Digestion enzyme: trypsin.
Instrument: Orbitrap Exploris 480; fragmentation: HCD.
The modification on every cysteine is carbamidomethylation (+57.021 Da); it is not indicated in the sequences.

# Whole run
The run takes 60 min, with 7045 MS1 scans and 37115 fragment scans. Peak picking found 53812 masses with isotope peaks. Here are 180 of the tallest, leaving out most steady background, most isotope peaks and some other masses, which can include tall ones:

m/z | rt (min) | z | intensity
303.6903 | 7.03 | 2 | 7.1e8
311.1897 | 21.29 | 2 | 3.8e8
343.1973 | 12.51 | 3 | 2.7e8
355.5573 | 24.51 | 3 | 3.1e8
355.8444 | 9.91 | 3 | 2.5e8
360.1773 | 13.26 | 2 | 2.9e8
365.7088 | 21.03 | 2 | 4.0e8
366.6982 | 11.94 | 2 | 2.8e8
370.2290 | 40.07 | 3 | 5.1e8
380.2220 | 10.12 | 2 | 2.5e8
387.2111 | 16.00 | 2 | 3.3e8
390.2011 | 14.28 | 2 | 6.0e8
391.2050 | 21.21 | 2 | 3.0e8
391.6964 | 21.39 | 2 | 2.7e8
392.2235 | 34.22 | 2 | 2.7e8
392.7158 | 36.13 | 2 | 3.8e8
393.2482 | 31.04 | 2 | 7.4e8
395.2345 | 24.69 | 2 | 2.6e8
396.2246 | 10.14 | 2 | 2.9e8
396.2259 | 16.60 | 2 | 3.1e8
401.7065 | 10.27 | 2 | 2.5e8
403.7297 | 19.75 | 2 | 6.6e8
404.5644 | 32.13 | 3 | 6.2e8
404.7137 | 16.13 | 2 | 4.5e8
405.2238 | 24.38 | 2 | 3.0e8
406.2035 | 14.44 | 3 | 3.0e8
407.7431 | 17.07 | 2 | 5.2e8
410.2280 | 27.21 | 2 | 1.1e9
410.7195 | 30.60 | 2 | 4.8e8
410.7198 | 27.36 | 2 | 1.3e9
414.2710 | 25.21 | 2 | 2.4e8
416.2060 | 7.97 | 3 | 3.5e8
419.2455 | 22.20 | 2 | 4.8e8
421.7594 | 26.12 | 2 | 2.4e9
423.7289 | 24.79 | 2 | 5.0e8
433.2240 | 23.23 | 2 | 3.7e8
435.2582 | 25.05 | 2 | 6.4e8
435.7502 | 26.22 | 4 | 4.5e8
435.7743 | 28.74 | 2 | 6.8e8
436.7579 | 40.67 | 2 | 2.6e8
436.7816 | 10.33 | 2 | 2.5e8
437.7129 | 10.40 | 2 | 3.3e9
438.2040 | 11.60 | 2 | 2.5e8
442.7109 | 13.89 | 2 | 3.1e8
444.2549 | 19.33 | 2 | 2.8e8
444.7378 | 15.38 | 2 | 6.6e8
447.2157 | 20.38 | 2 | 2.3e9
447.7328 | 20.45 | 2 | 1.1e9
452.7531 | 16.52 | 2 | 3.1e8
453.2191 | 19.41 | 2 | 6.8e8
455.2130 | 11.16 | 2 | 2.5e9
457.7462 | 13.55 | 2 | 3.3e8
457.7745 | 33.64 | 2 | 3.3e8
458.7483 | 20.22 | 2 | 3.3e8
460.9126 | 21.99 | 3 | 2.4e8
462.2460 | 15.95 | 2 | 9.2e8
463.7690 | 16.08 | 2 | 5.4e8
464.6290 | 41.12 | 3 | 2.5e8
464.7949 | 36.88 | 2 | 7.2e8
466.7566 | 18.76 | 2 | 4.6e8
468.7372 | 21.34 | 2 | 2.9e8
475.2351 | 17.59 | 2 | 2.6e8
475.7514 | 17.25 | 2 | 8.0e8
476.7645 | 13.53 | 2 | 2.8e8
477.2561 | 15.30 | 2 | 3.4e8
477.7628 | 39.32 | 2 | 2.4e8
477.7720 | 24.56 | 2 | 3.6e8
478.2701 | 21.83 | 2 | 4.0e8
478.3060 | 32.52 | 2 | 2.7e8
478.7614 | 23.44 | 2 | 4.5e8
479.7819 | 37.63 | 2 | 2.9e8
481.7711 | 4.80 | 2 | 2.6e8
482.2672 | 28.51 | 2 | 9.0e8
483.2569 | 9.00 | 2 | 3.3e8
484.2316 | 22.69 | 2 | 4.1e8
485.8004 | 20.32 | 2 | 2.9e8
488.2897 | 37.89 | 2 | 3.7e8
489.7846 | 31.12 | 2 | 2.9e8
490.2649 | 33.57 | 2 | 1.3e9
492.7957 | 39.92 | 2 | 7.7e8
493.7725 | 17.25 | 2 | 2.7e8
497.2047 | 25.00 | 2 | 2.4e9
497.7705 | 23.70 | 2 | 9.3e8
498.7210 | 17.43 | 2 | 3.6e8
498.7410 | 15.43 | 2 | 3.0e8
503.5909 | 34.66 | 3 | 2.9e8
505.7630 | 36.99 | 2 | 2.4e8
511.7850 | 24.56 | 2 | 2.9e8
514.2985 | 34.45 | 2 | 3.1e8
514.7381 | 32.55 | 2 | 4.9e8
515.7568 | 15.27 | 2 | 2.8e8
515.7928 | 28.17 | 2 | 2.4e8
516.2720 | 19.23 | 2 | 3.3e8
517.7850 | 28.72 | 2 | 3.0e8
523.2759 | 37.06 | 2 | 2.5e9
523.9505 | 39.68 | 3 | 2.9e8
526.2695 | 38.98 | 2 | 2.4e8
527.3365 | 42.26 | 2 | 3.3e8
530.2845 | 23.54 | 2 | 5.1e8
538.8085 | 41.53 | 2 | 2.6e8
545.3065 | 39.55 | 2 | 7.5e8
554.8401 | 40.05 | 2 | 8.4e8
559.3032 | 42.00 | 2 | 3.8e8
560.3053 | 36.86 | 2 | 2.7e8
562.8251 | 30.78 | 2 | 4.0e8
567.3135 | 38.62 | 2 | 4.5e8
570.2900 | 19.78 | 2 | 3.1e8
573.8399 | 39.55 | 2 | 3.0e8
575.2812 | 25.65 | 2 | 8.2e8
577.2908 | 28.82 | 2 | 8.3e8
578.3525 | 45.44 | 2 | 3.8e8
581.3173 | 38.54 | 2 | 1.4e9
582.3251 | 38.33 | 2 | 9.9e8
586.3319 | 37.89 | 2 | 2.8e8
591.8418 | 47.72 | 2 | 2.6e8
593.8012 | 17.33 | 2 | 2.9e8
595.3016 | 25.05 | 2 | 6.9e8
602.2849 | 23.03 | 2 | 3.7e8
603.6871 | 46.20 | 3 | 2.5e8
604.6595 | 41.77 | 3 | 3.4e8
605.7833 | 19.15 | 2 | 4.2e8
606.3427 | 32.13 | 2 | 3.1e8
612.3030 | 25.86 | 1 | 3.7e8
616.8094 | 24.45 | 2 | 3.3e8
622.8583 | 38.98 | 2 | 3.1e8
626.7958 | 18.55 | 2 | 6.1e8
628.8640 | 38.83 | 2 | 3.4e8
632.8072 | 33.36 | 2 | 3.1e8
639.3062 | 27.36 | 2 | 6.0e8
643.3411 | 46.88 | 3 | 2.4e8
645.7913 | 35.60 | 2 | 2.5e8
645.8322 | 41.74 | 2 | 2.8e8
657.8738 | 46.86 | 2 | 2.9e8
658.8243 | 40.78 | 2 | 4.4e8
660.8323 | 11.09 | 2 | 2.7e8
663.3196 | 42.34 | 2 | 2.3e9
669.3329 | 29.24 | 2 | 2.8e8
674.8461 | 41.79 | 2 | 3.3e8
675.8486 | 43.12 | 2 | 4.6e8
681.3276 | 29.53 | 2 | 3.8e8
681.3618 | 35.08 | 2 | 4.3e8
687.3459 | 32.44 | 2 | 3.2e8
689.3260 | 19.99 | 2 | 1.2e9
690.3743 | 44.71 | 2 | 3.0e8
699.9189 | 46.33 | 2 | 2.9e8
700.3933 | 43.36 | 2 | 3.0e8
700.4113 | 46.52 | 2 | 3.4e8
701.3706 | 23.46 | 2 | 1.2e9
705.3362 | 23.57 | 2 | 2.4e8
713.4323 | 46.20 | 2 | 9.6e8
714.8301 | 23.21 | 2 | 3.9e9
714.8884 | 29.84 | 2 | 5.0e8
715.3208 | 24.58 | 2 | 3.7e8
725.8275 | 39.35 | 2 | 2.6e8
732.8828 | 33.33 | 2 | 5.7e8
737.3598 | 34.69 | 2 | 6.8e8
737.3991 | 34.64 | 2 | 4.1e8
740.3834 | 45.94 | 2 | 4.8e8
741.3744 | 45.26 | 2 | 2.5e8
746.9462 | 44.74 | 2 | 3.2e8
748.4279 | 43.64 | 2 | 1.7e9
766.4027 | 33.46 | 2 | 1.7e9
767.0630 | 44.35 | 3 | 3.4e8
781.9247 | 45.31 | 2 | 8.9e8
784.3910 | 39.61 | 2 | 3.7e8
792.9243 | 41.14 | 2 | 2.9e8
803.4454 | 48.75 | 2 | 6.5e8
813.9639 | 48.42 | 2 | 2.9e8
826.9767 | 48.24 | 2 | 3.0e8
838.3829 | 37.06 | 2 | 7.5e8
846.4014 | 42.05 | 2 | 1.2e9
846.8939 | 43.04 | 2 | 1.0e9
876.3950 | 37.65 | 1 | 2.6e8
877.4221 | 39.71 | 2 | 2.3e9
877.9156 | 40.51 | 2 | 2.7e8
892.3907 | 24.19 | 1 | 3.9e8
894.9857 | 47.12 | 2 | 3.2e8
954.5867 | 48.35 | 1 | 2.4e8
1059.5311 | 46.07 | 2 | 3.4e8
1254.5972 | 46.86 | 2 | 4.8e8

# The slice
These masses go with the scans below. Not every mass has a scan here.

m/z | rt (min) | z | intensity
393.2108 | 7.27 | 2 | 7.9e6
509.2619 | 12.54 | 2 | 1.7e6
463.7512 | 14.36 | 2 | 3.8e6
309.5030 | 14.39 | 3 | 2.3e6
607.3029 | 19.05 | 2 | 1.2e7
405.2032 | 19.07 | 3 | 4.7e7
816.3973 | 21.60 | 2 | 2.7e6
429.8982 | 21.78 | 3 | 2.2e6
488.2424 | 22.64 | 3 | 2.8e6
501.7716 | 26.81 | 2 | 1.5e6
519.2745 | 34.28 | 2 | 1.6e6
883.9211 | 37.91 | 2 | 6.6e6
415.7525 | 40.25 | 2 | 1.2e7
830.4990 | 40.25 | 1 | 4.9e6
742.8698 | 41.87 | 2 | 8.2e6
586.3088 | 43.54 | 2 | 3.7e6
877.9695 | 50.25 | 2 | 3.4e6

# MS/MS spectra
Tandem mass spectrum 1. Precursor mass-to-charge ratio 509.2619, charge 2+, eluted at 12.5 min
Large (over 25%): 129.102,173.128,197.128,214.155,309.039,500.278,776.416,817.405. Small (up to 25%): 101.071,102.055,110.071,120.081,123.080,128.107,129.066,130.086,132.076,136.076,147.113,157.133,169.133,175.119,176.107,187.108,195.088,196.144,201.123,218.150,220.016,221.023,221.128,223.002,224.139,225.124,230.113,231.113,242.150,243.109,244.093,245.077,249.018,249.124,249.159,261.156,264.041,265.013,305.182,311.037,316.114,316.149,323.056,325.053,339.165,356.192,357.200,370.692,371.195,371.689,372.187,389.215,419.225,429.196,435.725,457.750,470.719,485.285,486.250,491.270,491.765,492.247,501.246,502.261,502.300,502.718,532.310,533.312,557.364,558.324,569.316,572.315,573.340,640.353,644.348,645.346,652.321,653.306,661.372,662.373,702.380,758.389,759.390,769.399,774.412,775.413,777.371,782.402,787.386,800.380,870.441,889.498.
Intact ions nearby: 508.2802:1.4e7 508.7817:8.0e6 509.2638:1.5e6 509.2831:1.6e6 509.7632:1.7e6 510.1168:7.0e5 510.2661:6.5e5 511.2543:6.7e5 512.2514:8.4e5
Matched peaks:
101.07 imm(Q)
102.06 imm(E)
129.10 y1-H2O
130.09 y1-NH3
147.11 y1
173.13 a2
201.12 b2
261.16 y2
316.15 b3
372.19 y3-NH3
389.22 y3
429.20 internal-DLAE
702.38 y6
800.38 y7-NH3
817.41 y7
Proposed sequence: ISDLAEQNK (moderate)

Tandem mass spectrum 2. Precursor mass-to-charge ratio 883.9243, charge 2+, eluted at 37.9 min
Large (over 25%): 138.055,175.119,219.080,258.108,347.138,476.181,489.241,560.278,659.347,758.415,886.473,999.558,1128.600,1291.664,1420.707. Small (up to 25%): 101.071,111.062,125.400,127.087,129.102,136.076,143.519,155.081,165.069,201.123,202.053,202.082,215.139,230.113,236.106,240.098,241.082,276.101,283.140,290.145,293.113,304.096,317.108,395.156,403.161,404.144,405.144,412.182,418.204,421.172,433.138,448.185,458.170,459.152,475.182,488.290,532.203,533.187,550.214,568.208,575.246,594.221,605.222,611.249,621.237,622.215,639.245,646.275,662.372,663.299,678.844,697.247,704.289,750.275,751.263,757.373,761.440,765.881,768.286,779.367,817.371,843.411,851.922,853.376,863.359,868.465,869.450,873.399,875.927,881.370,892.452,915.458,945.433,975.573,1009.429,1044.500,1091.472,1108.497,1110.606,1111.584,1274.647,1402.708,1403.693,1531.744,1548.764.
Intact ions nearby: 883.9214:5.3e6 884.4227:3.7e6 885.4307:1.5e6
Matched peaks:
101.07 imm(Q)
136.08 imm(Y)
155.08 b2-CH4SO
175.12 y1
219.08 b2
230.11 internal-QE-CO
240.10 internal-QE-H2O
258.11 internal-QE
276.10 internal-M[Oxidation]Q
283.14 b3-CH4SO
290.15 y2
293.11 internal-EY
347.14 b3
403.16 internal-QEY-H2O
405.14 internal-M[Oxidation]QE
412.18 b4-CH4SO
418.20 y3
421.17 internal-QEY
448.19 a4
458.17 b4-H2O
459.15 b4-NH3
476.18 b4
489.24 y4
550.21 internal-QEYE
560.28 y5
568.21 internal-M[Oxidation]QEY
575.25 b5-CH4SO
611.25 a5
621.24 b5-H2O
622.22 b5-NH3
639.25 b5
659.35 y6
704.29 b6-CH4SO
750.28 b6-H2O
751.26 b6-NH3
758.42 y7
765.88 y13-H2O(2+)
768.29 b6
817.37 b7-CH4SO
851.92 parent-CH4SO(2+)
853.38 a7
863.36 b7-H2O
868.47 y8-H2O
869.45 y8-NH3
881.37 b7
886.47 y8
945.43 b8-CH4SO
999.56 y9
1009.43 b8
1044.50 b9-CH4SO
1091.47 b9-NH3
1108.50 b9
1128.60 y10
1274.65 y11-NH3
1291.66 y11
1402.71 y12-H2O
1420.71 y12
1531.74 y13-NH3
1548.76 y13
Proposed sequence: AM[Oxidation]QEYELQVVAAQDR (very strong)

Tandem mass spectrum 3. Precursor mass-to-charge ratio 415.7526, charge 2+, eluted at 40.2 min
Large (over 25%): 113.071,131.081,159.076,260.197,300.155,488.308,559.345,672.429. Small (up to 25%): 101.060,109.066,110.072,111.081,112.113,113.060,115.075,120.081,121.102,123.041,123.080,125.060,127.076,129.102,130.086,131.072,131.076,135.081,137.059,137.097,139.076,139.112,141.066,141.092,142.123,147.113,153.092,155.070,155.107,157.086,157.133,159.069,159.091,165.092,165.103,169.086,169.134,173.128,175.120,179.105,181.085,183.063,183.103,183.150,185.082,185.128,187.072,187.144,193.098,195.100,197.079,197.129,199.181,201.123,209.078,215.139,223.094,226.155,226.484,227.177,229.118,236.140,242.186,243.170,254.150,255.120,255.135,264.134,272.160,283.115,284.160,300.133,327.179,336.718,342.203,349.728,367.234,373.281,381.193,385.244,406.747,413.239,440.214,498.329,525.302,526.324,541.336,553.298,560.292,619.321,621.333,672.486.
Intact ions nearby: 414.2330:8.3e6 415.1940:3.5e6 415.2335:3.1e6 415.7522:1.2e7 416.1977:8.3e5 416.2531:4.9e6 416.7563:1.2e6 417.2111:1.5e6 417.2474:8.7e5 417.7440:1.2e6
Matched peaks:
129.10 y1-H2O
130.09 y1-NH3
131.08 a2
141.07 b2-H2O
147.11 y1
157.13 internal-LA-CO
159.08 b2
185.13 internal-LA
187.07 internal-AD
187.14 internal-TL-CO
197.13 internal-TL-H2O
199.18 internal-IL-CO
201.12 internal-DI-CO
215.14 internal-TL
227.18 internal-IL
229.12 internal-DI
242.19 y2-H2O
243.17 y2-NH3
254.15 b3-H2O
260.20 y2
272.16 b3
300.16 internal-LAD
336.72 y6(2+)
342.20 internal-DIL
373.28 y3
406.75 parent-H2O(2+)
413.24 internal-LADI
440.21 b5-H2O
488.31 y4
541.34 y5-H2O
553.30 b6-H2O
559.35 y5
672.43 y6
Proposed sequence: GTLADILK (very strong)

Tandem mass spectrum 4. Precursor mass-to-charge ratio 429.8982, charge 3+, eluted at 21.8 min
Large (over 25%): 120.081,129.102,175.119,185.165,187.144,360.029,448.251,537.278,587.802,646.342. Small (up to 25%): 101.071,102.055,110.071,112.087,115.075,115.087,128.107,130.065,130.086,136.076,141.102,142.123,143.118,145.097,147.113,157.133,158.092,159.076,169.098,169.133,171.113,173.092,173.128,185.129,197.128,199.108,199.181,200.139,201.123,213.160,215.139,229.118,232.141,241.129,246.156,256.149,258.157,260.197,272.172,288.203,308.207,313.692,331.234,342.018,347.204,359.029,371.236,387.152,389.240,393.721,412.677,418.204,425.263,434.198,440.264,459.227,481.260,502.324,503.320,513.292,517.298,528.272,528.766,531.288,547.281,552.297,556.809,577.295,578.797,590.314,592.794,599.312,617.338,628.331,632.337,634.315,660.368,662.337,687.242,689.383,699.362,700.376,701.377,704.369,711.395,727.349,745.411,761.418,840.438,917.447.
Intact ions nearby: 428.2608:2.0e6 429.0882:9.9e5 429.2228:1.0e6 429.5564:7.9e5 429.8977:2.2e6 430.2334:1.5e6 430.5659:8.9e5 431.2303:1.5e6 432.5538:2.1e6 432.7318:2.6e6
Matched peaks:
102.06 imm(E)
112.09 imm(R-NH3)
158.09 y1-NH3
175.12 y1
187.14 a2
197.13 b2-H2O
215.14 b2
246.16 y2
347.20 y3
371.24 b3
448.25 y4
459.23 y8(2+)
528.27 y9-H2O(2+)
528.77 y9-NH3(2+)
537.28 y9(2+)
577.30 y5
578.80 y10-H2O(2+)
587.80 y10(2+)
634.32 y6
711.40 b6
840.44 b7
917.45 y8
Proposed sequence: LTRPWGETTAR (very strong)

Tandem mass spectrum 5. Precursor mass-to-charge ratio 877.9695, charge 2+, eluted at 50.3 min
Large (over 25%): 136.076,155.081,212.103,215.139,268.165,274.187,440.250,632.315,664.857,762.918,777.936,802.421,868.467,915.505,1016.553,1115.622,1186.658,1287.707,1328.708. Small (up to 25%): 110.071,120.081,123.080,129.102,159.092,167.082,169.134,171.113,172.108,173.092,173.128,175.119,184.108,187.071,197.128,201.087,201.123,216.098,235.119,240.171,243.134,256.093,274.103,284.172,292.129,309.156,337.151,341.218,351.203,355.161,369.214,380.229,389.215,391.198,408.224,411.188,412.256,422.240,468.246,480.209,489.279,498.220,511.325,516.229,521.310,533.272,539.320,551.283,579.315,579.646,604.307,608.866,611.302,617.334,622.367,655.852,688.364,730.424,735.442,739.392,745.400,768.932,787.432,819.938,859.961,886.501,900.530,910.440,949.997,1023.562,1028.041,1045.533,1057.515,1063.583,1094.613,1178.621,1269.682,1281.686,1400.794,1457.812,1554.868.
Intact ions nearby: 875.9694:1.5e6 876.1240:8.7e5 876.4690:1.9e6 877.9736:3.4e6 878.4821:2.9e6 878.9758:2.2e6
Matched peaks:
159.09 imm(W)
173.09 a2
175.12 y1
201.09 b2
268.17 internal-PGL
274.19 y2
337.15 b4-H2O
341.22 internal-IGLG
355.16 b4
369.21 internal-PGLT
389.22 y3
440.25 a5
468.25 b5
539.32 internal-PGLTAV
551.28 b6-H2O
632.32 y5
739.39 b8
745.40 y6
768.93 y15-H2O(2+)
777.94 y15(2+)
802.42 y7
915.51 y8
1016.55 y9
1115.62 y10
1186.66 y11
1287.71 y12
1400.79 y13
1457.81 y14
1554.87 y15
Proposed sequence: EAPGLTAVTIGLGWDVR (strong)

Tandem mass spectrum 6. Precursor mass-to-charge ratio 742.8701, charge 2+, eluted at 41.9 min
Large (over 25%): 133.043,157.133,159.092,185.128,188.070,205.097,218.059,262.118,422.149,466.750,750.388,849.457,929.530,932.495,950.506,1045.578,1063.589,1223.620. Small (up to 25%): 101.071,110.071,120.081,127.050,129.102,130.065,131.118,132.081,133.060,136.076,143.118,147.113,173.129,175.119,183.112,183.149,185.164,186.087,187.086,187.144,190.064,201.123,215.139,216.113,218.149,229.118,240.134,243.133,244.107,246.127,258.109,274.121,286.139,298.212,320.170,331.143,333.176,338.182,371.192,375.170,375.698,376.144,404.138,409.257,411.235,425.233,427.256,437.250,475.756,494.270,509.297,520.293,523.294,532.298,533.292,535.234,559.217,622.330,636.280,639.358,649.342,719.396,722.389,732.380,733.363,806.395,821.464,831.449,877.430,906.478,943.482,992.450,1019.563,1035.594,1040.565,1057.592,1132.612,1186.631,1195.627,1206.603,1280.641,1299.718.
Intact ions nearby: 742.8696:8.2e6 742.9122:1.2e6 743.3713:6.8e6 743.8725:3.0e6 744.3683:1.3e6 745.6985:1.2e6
Matched peaks:
101.07 imm(Q)
110.07 imm(H)
133.04 imm(C(cam))
159.09 imm(W)
173.13 a2
183.11 b2-H2O
186.09 internal-GQ
187.09 y1-H2O
187.14 internal-TL-CO
190.06 internal-CG-CO
201.12 b2
205.10 y1
215.14 internal-TL
218.06 internal-CG
244.11 y2-H2O
246.13 internal-LC-CO
262.12 y2
274.12 internal-LC
320.17 b3-H2O
331.14 internal-LCG
338.18 b3
375.17 internal-TLC
375.70 b7(2+)
404.14 y3-H2O
409.26 a4
422.15 y3
425.23 b8(2+)
437.25 b4
466.75 b9-H2O(2+)
475.76 b9(2+)
494.27 b5
523.29 b10-H2O(2+)
532.30 b10(2+)
535.23 y4
622.33 b6
636.28 y5
722.39 a7
732.38 b7-H2O
733.36 b7-NH3
750.39 b7
821.46 a8
831.45 b8-H2O
849.46 b8
932.50 b9-H2O
950.51 b9
1035.59 a10
1045.58 b10-H2O
1063.59 b10
1195.63 a11
1206.60 b11-NH3
1223.62 b11
1280.64 b12
Proposed sequence: LSHVGQQVTLCGW (very strong)

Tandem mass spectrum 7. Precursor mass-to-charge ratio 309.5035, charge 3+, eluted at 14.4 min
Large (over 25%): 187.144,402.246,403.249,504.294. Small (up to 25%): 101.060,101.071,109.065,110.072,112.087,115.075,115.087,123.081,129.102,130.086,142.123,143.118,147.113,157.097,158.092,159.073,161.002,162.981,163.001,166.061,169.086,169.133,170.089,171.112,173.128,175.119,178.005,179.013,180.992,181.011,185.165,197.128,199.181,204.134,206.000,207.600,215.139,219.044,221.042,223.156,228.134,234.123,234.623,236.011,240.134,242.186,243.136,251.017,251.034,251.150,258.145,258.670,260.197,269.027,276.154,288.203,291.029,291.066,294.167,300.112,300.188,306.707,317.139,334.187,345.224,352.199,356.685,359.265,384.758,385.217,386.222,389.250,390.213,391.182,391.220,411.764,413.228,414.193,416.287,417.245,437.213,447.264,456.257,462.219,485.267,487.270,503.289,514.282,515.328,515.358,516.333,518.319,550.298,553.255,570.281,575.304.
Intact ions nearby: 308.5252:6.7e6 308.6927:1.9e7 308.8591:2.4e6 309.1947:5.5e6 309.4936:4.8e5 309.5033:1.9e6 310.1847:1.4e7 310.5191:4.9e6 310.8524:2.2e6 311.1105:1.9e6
Matched peaks:
110.07 imm(H)
129.10 y1-H2O
130.09 y1-NH3
147.11 y1
187.14 a2
197.13 b2-H2O
215.14 b2
258.15 y2-H2O
276.15 y2
334.19 b3-H2O
352.20 b3
356.69 y6(2+)
391.18 y3
413.23 y7(2+)
437.21 internal-HLAD
462.22 y4
575.30 y5
Proposed sequence: TLHLADEK (very strong)
Likely also present: CRPVGVLK (3+), giving y2 260.20, b2 317.14, y3 359.27, b3 414.19, y4 416.29, y5 515.36, b5 570.28

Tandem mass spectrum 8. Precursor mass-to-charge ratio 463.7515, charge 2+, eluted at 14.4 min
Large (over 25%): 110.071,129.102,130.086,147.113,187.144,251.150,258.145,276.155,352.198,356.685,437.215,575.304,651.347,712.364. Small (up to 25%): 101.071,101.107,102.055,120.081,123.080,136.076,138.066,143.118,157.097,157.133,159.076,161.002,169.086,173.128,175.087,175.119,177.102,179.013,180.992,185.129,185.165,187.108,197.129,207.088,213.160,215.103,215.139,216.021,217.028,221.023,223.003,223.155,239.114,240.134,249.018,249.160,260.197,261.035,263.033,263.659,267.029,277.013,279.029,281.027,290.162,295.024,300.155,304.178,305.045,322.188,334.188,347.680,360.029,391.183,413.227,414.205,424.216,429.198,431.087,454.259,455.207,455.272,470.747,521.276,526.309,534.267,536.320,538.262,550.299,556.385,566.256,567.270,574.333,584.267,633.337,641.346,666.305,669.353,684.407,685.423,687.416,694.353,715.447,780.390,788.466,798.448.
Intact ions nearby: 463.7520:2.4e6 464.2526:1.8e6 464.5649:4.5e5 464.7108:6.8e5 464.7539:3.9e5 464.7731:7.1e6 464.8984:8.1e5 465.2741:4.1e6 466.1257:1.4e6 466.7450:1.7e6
Same neutral mass as scan 7, in a different charge state and at about the same time. The peaks in common include that scan's b2, b3, y1, y2, y3, y5, y6(2+) and y7(2+).
Matched peaks:
101.11 imm(K)
102.06 imm(E)
110.07 imm(H)
129.10 y1-H2O
130.09 y1-NH3
147.11 y1
157.13 internal-LA-CO
185.13 internal-LA
187.14 a2
197.13 b2-H2O
215.14 b2
223.16 internal-LH-CO
251.15 internal-LH
258.15 y2-H2O
276.16 y2
300.16 internal-LAD
322.19 internal-HLA
334.19 b3-H2O
347.68 y6-H2O(2+)
352.20 b3
356.69 y6(2+)
391.18 y3
413.23 y7(2+)
429.20 internal-LADE
437.22 internal-HLAD
536.32 b5
575.30 y5
633.34 b6-H2O
651.35 b6
694.35 y6-H2O
712.36 y6
780.39 b7
Proposed sequence: TLHLADEK (very strong)

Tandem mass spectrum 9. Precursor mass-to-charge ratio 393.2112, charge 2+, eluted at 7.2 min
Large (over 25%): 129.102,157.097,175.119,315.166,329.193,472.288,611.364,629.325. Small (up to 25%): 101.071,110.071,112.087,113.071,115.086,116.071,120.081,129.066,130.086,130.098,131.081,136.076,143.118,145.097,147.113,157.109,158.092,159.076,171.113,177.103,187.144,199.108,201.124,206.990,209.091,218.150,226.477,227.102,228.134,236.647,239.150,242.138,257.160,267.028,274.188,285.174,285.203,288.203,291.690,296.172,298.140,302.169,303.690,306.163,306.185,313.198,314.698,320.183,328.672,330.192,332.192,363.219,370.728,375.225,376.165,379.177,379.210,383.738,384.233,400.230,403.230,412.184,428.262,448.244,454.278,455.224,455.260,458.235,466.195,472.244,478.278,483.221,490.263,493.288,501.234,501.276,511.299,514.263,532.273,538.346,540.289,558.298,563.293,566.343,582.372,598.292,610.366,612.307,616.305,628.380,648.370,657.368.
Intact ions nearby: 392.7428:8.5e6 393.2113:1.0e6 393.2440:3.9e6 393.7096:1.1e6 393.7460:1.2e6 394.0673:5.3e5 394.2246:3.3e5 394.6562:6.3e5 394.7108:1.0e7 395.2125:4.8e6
Matched peaks:
129.10 a2
130.09 y1-NH3
147.11 y1
157.10 b2
201.12 y2-NH3
218.15 y2
298.14 internal-PEA
306.16 y6-H2O(2+)
315.17 y6(2+)
332.19 y3
403.23 y4
412.18 internal-PEAN
483.22 internal-PEANA
514.26 y5-H2O
532.27 y5
629.33 y6
Proposed sequence: GVPEANAK (strong)

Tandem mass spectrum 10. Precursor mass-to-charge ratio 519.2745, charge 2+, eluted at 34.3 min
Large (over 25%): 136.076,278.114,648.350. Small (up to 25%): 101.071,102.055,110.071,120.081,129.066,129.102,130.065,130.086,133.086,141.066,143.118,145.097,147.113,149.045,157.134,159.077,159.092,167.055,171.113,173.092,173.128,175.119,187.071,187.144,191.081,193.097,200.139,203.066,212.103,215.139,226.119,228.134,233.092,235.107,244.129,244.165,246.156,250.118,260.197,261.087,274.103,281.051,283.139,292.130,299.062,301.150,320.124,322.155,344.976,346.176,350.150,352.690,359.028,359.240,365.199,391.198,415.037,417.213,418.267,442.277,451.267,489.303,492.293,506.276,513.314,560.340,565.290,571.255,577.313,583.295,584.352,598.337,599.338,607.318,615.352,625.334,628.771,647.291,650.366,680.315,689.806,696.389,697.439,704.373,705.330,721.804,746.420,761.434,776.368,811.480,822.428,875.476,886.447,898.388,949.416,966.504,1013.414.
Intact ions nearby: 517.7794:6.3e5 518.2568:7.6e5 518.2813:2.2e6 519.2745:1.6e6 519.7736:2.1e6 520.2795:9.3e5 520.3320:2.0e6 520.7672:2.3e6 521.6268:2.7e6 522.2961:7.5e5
Matched peaks:
101.07 a2
129.07 b2
129.10 y1-H2O
130.09 y1-NH3
136.08 imm(Y)
147.11 y1
159.09 imm(W)
260.20 y2
292.13 b3
301.15 internal-AASA
365.20 y7-NH3(2+)
418.27 y4
489.30 y5
560.34 y6
746.42 y7
966.50 y9
Proposed sequence: AGYWAASAIK (very strong)

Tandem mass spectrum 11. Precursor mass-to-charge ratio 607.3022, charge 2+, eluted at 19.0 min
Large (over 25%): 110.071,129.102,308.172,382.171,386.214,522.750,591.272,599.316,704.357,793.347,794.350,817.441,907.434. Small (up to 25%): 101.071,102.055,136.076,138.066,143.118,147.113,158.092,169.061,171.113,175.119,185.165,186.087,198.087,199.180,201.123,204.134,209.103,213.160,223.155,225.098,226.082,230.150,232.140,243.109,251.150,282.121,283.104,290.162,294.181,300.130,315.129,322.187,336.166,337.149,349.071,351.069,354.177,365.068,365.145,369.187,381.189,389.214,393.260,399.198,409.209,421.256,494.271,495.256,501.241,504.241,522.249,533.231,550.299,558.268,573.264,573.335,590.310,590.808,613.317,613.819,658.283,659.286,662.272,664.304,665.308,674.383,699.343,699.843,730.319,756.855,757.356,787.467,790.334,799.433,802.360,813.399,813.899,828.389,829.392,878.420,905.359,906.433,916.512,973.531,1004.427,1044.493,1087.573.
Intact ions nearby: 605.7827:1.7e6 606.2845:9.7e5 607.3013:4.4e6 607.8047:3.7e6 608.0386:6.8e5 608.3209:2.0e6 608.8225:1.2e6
Matched peaks:
102.06 imm(E)
110.07 imm(H)
136.08 imm(Y)
143.12 a2
158.09 y1-NH3
171.11 b2
175.12 y1
290.16 b3-H2O
308.17 b3
322.19 internal-AHI
369.19 y3-NH3
386.21 y3
393.26 a4
421.26 b4
501.24 y4
522.25 y8(2+)
550.30 b5
664.30 y5
793.35 y6
828.39 b7
906.43 y7
907.43 b8-H2O
Proposed sequence: VAHIEYDPNR (very strong)

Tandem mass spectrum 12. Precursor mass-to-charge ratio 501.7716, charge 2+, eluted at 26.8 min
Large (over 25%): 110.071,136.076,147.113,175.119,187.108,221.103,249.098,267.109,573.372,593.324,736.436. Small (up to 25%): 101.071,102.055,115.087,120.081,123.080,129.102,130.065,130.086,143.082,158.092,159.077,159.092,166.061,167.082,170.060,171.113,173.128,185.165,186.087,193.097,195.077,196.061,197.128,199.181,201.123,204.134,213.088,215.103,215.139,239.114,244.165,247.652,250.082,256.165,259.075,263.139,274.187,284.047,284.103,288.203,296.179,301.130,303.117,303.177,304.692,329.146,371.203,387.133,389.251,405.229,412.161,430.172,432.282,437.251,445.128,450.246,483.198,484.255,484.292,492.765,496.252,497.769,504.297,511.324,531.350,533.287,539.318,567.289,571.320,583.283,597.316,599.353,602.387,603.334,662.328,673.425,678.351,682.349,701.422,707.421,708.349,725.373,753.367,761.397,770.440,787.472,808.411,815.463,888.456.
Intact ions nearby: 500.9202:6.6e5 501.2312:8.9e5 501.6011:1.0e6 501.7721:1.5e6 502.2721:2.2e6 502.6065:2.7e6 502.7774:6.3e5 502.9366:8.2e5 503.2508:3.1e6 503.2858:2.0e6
Matched peaks:
102.06 a1
110.07 imm(H)
136.08 imm(Y)
158.09 y1-NH3
175.12 y1
239.11 a2
249.10 b2-H2O
267.11 b2
288.20 y2
389.25 y3
412.16 b3-H2O
430.17 b3
437.25 y7(2+)
483.20 b4-H2O
492.77 parent-H2O(2+)
573.37 y5
736.44 y6
Proposed sequence: EHYALTLR (very strong)

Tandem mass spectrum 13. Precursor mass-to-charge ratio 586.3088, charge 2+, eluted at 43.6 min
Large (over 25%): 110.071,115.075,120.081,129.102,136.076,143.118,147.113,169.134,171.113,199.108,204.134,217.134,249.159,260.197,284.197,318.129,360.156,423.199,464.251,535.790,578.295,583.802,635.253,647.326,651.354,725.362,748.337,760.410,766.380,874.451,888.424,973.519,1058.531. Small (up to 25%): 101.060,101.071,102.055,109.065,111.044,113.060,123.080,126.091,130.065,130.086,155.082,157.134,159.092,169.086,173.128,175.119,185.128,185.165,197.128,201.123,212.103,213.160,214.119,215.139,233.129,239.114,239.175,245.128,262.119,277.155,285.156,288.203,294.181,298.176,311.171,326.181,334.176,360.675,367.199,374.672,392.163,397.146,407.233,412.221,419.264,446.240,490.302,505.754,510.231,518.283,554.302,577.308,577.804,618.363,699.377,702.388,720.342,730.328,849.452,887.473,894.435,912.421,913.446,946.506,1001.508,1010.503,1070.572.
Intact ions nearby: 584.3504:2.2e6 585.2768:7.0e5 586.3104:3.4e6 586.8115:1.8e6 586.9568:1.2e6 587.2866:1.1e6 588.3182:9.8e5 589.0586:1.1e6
Matched peaks:
120.08 imm(F)
129.10 y1-H2O
130.09 y1-NH3
136.08 imm(Y)
143.12 a2
147.11 y1
171.11 b2
204.13 y2
284.20 b3
334.18 internal-GLY
367.20 y3
446.24 y4-H2O
464.25 y4
577.31 parent-H2O(2+)
577.80 parent-NH3(2+)
578.30 y5
725.36 y6
888.42 y7
1001.51 y8
1058.53 y9
Proposed sequence: LGLYFNPYGK (very strong)

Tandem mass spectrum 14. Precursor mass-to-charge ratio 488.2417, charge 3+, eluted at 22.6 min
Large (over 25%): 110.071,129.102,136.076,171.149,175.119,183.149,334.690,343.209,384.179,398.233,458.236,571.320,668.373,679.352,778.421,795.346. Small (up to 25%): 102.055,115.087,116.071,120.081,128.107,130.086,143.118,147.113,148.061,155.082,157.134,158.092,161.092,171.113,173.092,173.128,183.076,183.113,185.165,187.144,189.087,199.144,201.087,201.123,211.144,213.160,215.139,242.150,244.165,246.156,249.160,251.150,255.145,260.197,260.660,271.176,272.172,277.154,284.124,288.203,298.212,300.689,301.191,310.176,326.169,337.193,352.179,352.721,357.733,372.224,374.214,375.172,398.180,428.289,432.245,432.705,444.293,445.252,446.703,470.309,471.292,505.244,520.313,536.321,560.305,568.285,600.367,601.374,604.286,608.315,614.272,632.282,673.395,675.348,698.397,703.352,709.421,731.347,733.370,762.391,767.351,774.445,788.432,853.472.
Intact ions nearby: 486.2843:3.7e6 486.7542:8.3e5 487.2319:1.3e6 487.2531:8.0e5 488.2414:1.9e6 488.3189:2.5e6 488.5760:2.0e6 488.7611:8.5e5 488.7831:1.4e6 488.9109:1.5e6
Matched peaks:
136.08 imm(Y)
158.09 y1-NH3
175.12 y1
255.15 y2-NH3
272.17 y2
284.12 internal-DAP
326.17 internal-PLD
334.69 y6(2+)
343.21 y3
398.18 b7(2+)
446.70 b8(2+)
458.24 y4
568.29 b6-CH4SO
571.32 y5
604.29 a6
614.27 b6-H2O
632.28 b6
668.37 y6
703.35 y12(2+)
731.35 b7-CH4SO
767.35 a7
795.35 b7
Proposed sequence: GM[Oxidation]RPSSYPLDAPR (very strong)

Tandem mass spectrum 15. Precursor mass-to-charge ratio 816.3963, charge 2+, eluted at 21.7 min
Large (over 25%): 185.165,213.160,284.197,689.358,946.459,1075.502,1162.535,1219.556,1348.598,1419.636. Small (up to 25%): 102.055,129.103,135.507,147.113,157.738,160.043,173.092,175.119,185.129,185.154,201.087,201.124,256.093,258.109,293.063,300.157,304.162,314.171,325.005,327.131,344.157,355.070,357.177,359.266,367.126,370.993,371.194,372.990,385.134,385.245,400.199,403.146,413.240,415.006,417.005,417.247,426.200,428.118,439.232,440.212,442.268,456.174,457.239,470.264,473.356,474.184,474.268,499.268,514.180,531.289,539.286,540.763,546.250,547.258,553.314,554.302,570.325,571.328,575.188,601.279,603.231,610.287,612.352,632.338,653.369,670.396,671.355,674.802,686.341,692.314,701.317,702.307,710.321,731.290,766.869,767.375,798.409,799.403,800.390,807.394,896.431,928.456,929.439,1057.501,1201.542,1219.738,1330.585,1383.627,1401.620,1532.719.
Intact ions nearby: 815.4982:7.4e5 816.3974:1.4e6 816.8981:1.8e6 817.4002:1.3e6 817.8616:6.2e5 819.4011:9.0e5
Matched peaks:
102.06 imm(E)
173.09 internal-AE-CO
175.12 y1
185.13 internal-IA
185.17 a2
201.09 internal-AE
213.16 b2
258.11 internal-EQ
284.20 b3
300.16 internal-GLE
304.16 y2
314.17 internal-IAE
344.16 internal-QGTG
357.18 internal-GGLE
371.19 internal-IAEG
385.25 a4
403.15 internal-EGSE
413.24 b4
417.25 y3
442.27 a5
457.24 y4-NH3
470.26 b5
474.18 internal-SEEQ
474.27 y4
531.29 y5
539.29 b6-H2O
601.28 y12-H2O(2+)
610.29 y12(2+)
632.34 y6
674.80 y13(2+)
686.34 b7
689.36 y7
701.32 y14-H2O(2+)
710.32 y14(2+)
766.87 y15(2+)
767.38 y15(2+) 13C
799.40 y8-H2O
800.39 y8-NH3
807.39 parent-H2O(2+)
928.46 y9-H2O
929.44 y9-NH3
946.46 y9
1057.50 y10-H2O
1075.50 y10
1162.54 y11
1201.54 y12-H2O
1219.56 y12
1330.59 y13-H2O
1348.60 y13
1401.62 y14-H2O
1419.64 y14
1532.72 y15
Proposed sequence: VIAEGSEEQGTGGLER (very strong)

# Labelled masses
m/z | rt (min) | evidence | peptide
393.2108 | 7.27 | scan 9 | GVPEANAK
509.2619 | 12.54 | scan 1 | ISDLAEQNK (uncertain)
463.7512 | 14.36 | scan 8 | TLHLADEK
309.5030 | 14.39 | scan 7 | TLHLADEK
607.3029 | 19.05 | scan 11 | VAHIEYDPNR
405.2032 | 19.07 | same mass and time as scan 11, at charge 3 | VAHIEYDPNR
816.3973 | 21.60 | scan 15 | VIAEGSEEQGTGGLER
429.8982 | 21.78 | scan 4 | LTRPWGETTAR
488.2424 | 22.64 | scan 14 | GM[Oxidation]RPSSYPLDAPR
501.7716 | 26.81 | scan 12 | EHYALTLR
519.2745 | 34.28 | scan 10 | AGYWAASAIK
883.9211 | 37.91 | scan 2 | AM[Oxidation]QEYELQVVAAQDR
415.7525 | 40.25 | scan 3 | GTLADILK
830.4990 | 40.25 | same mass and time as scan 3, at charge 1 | GTLADILK
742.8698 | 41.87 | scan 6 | LSHVGQQVTLCGW
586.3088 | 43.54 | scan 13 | LGLYFNPYGK
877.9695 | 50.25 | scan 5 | EAPGLTAVTIGLGWDVR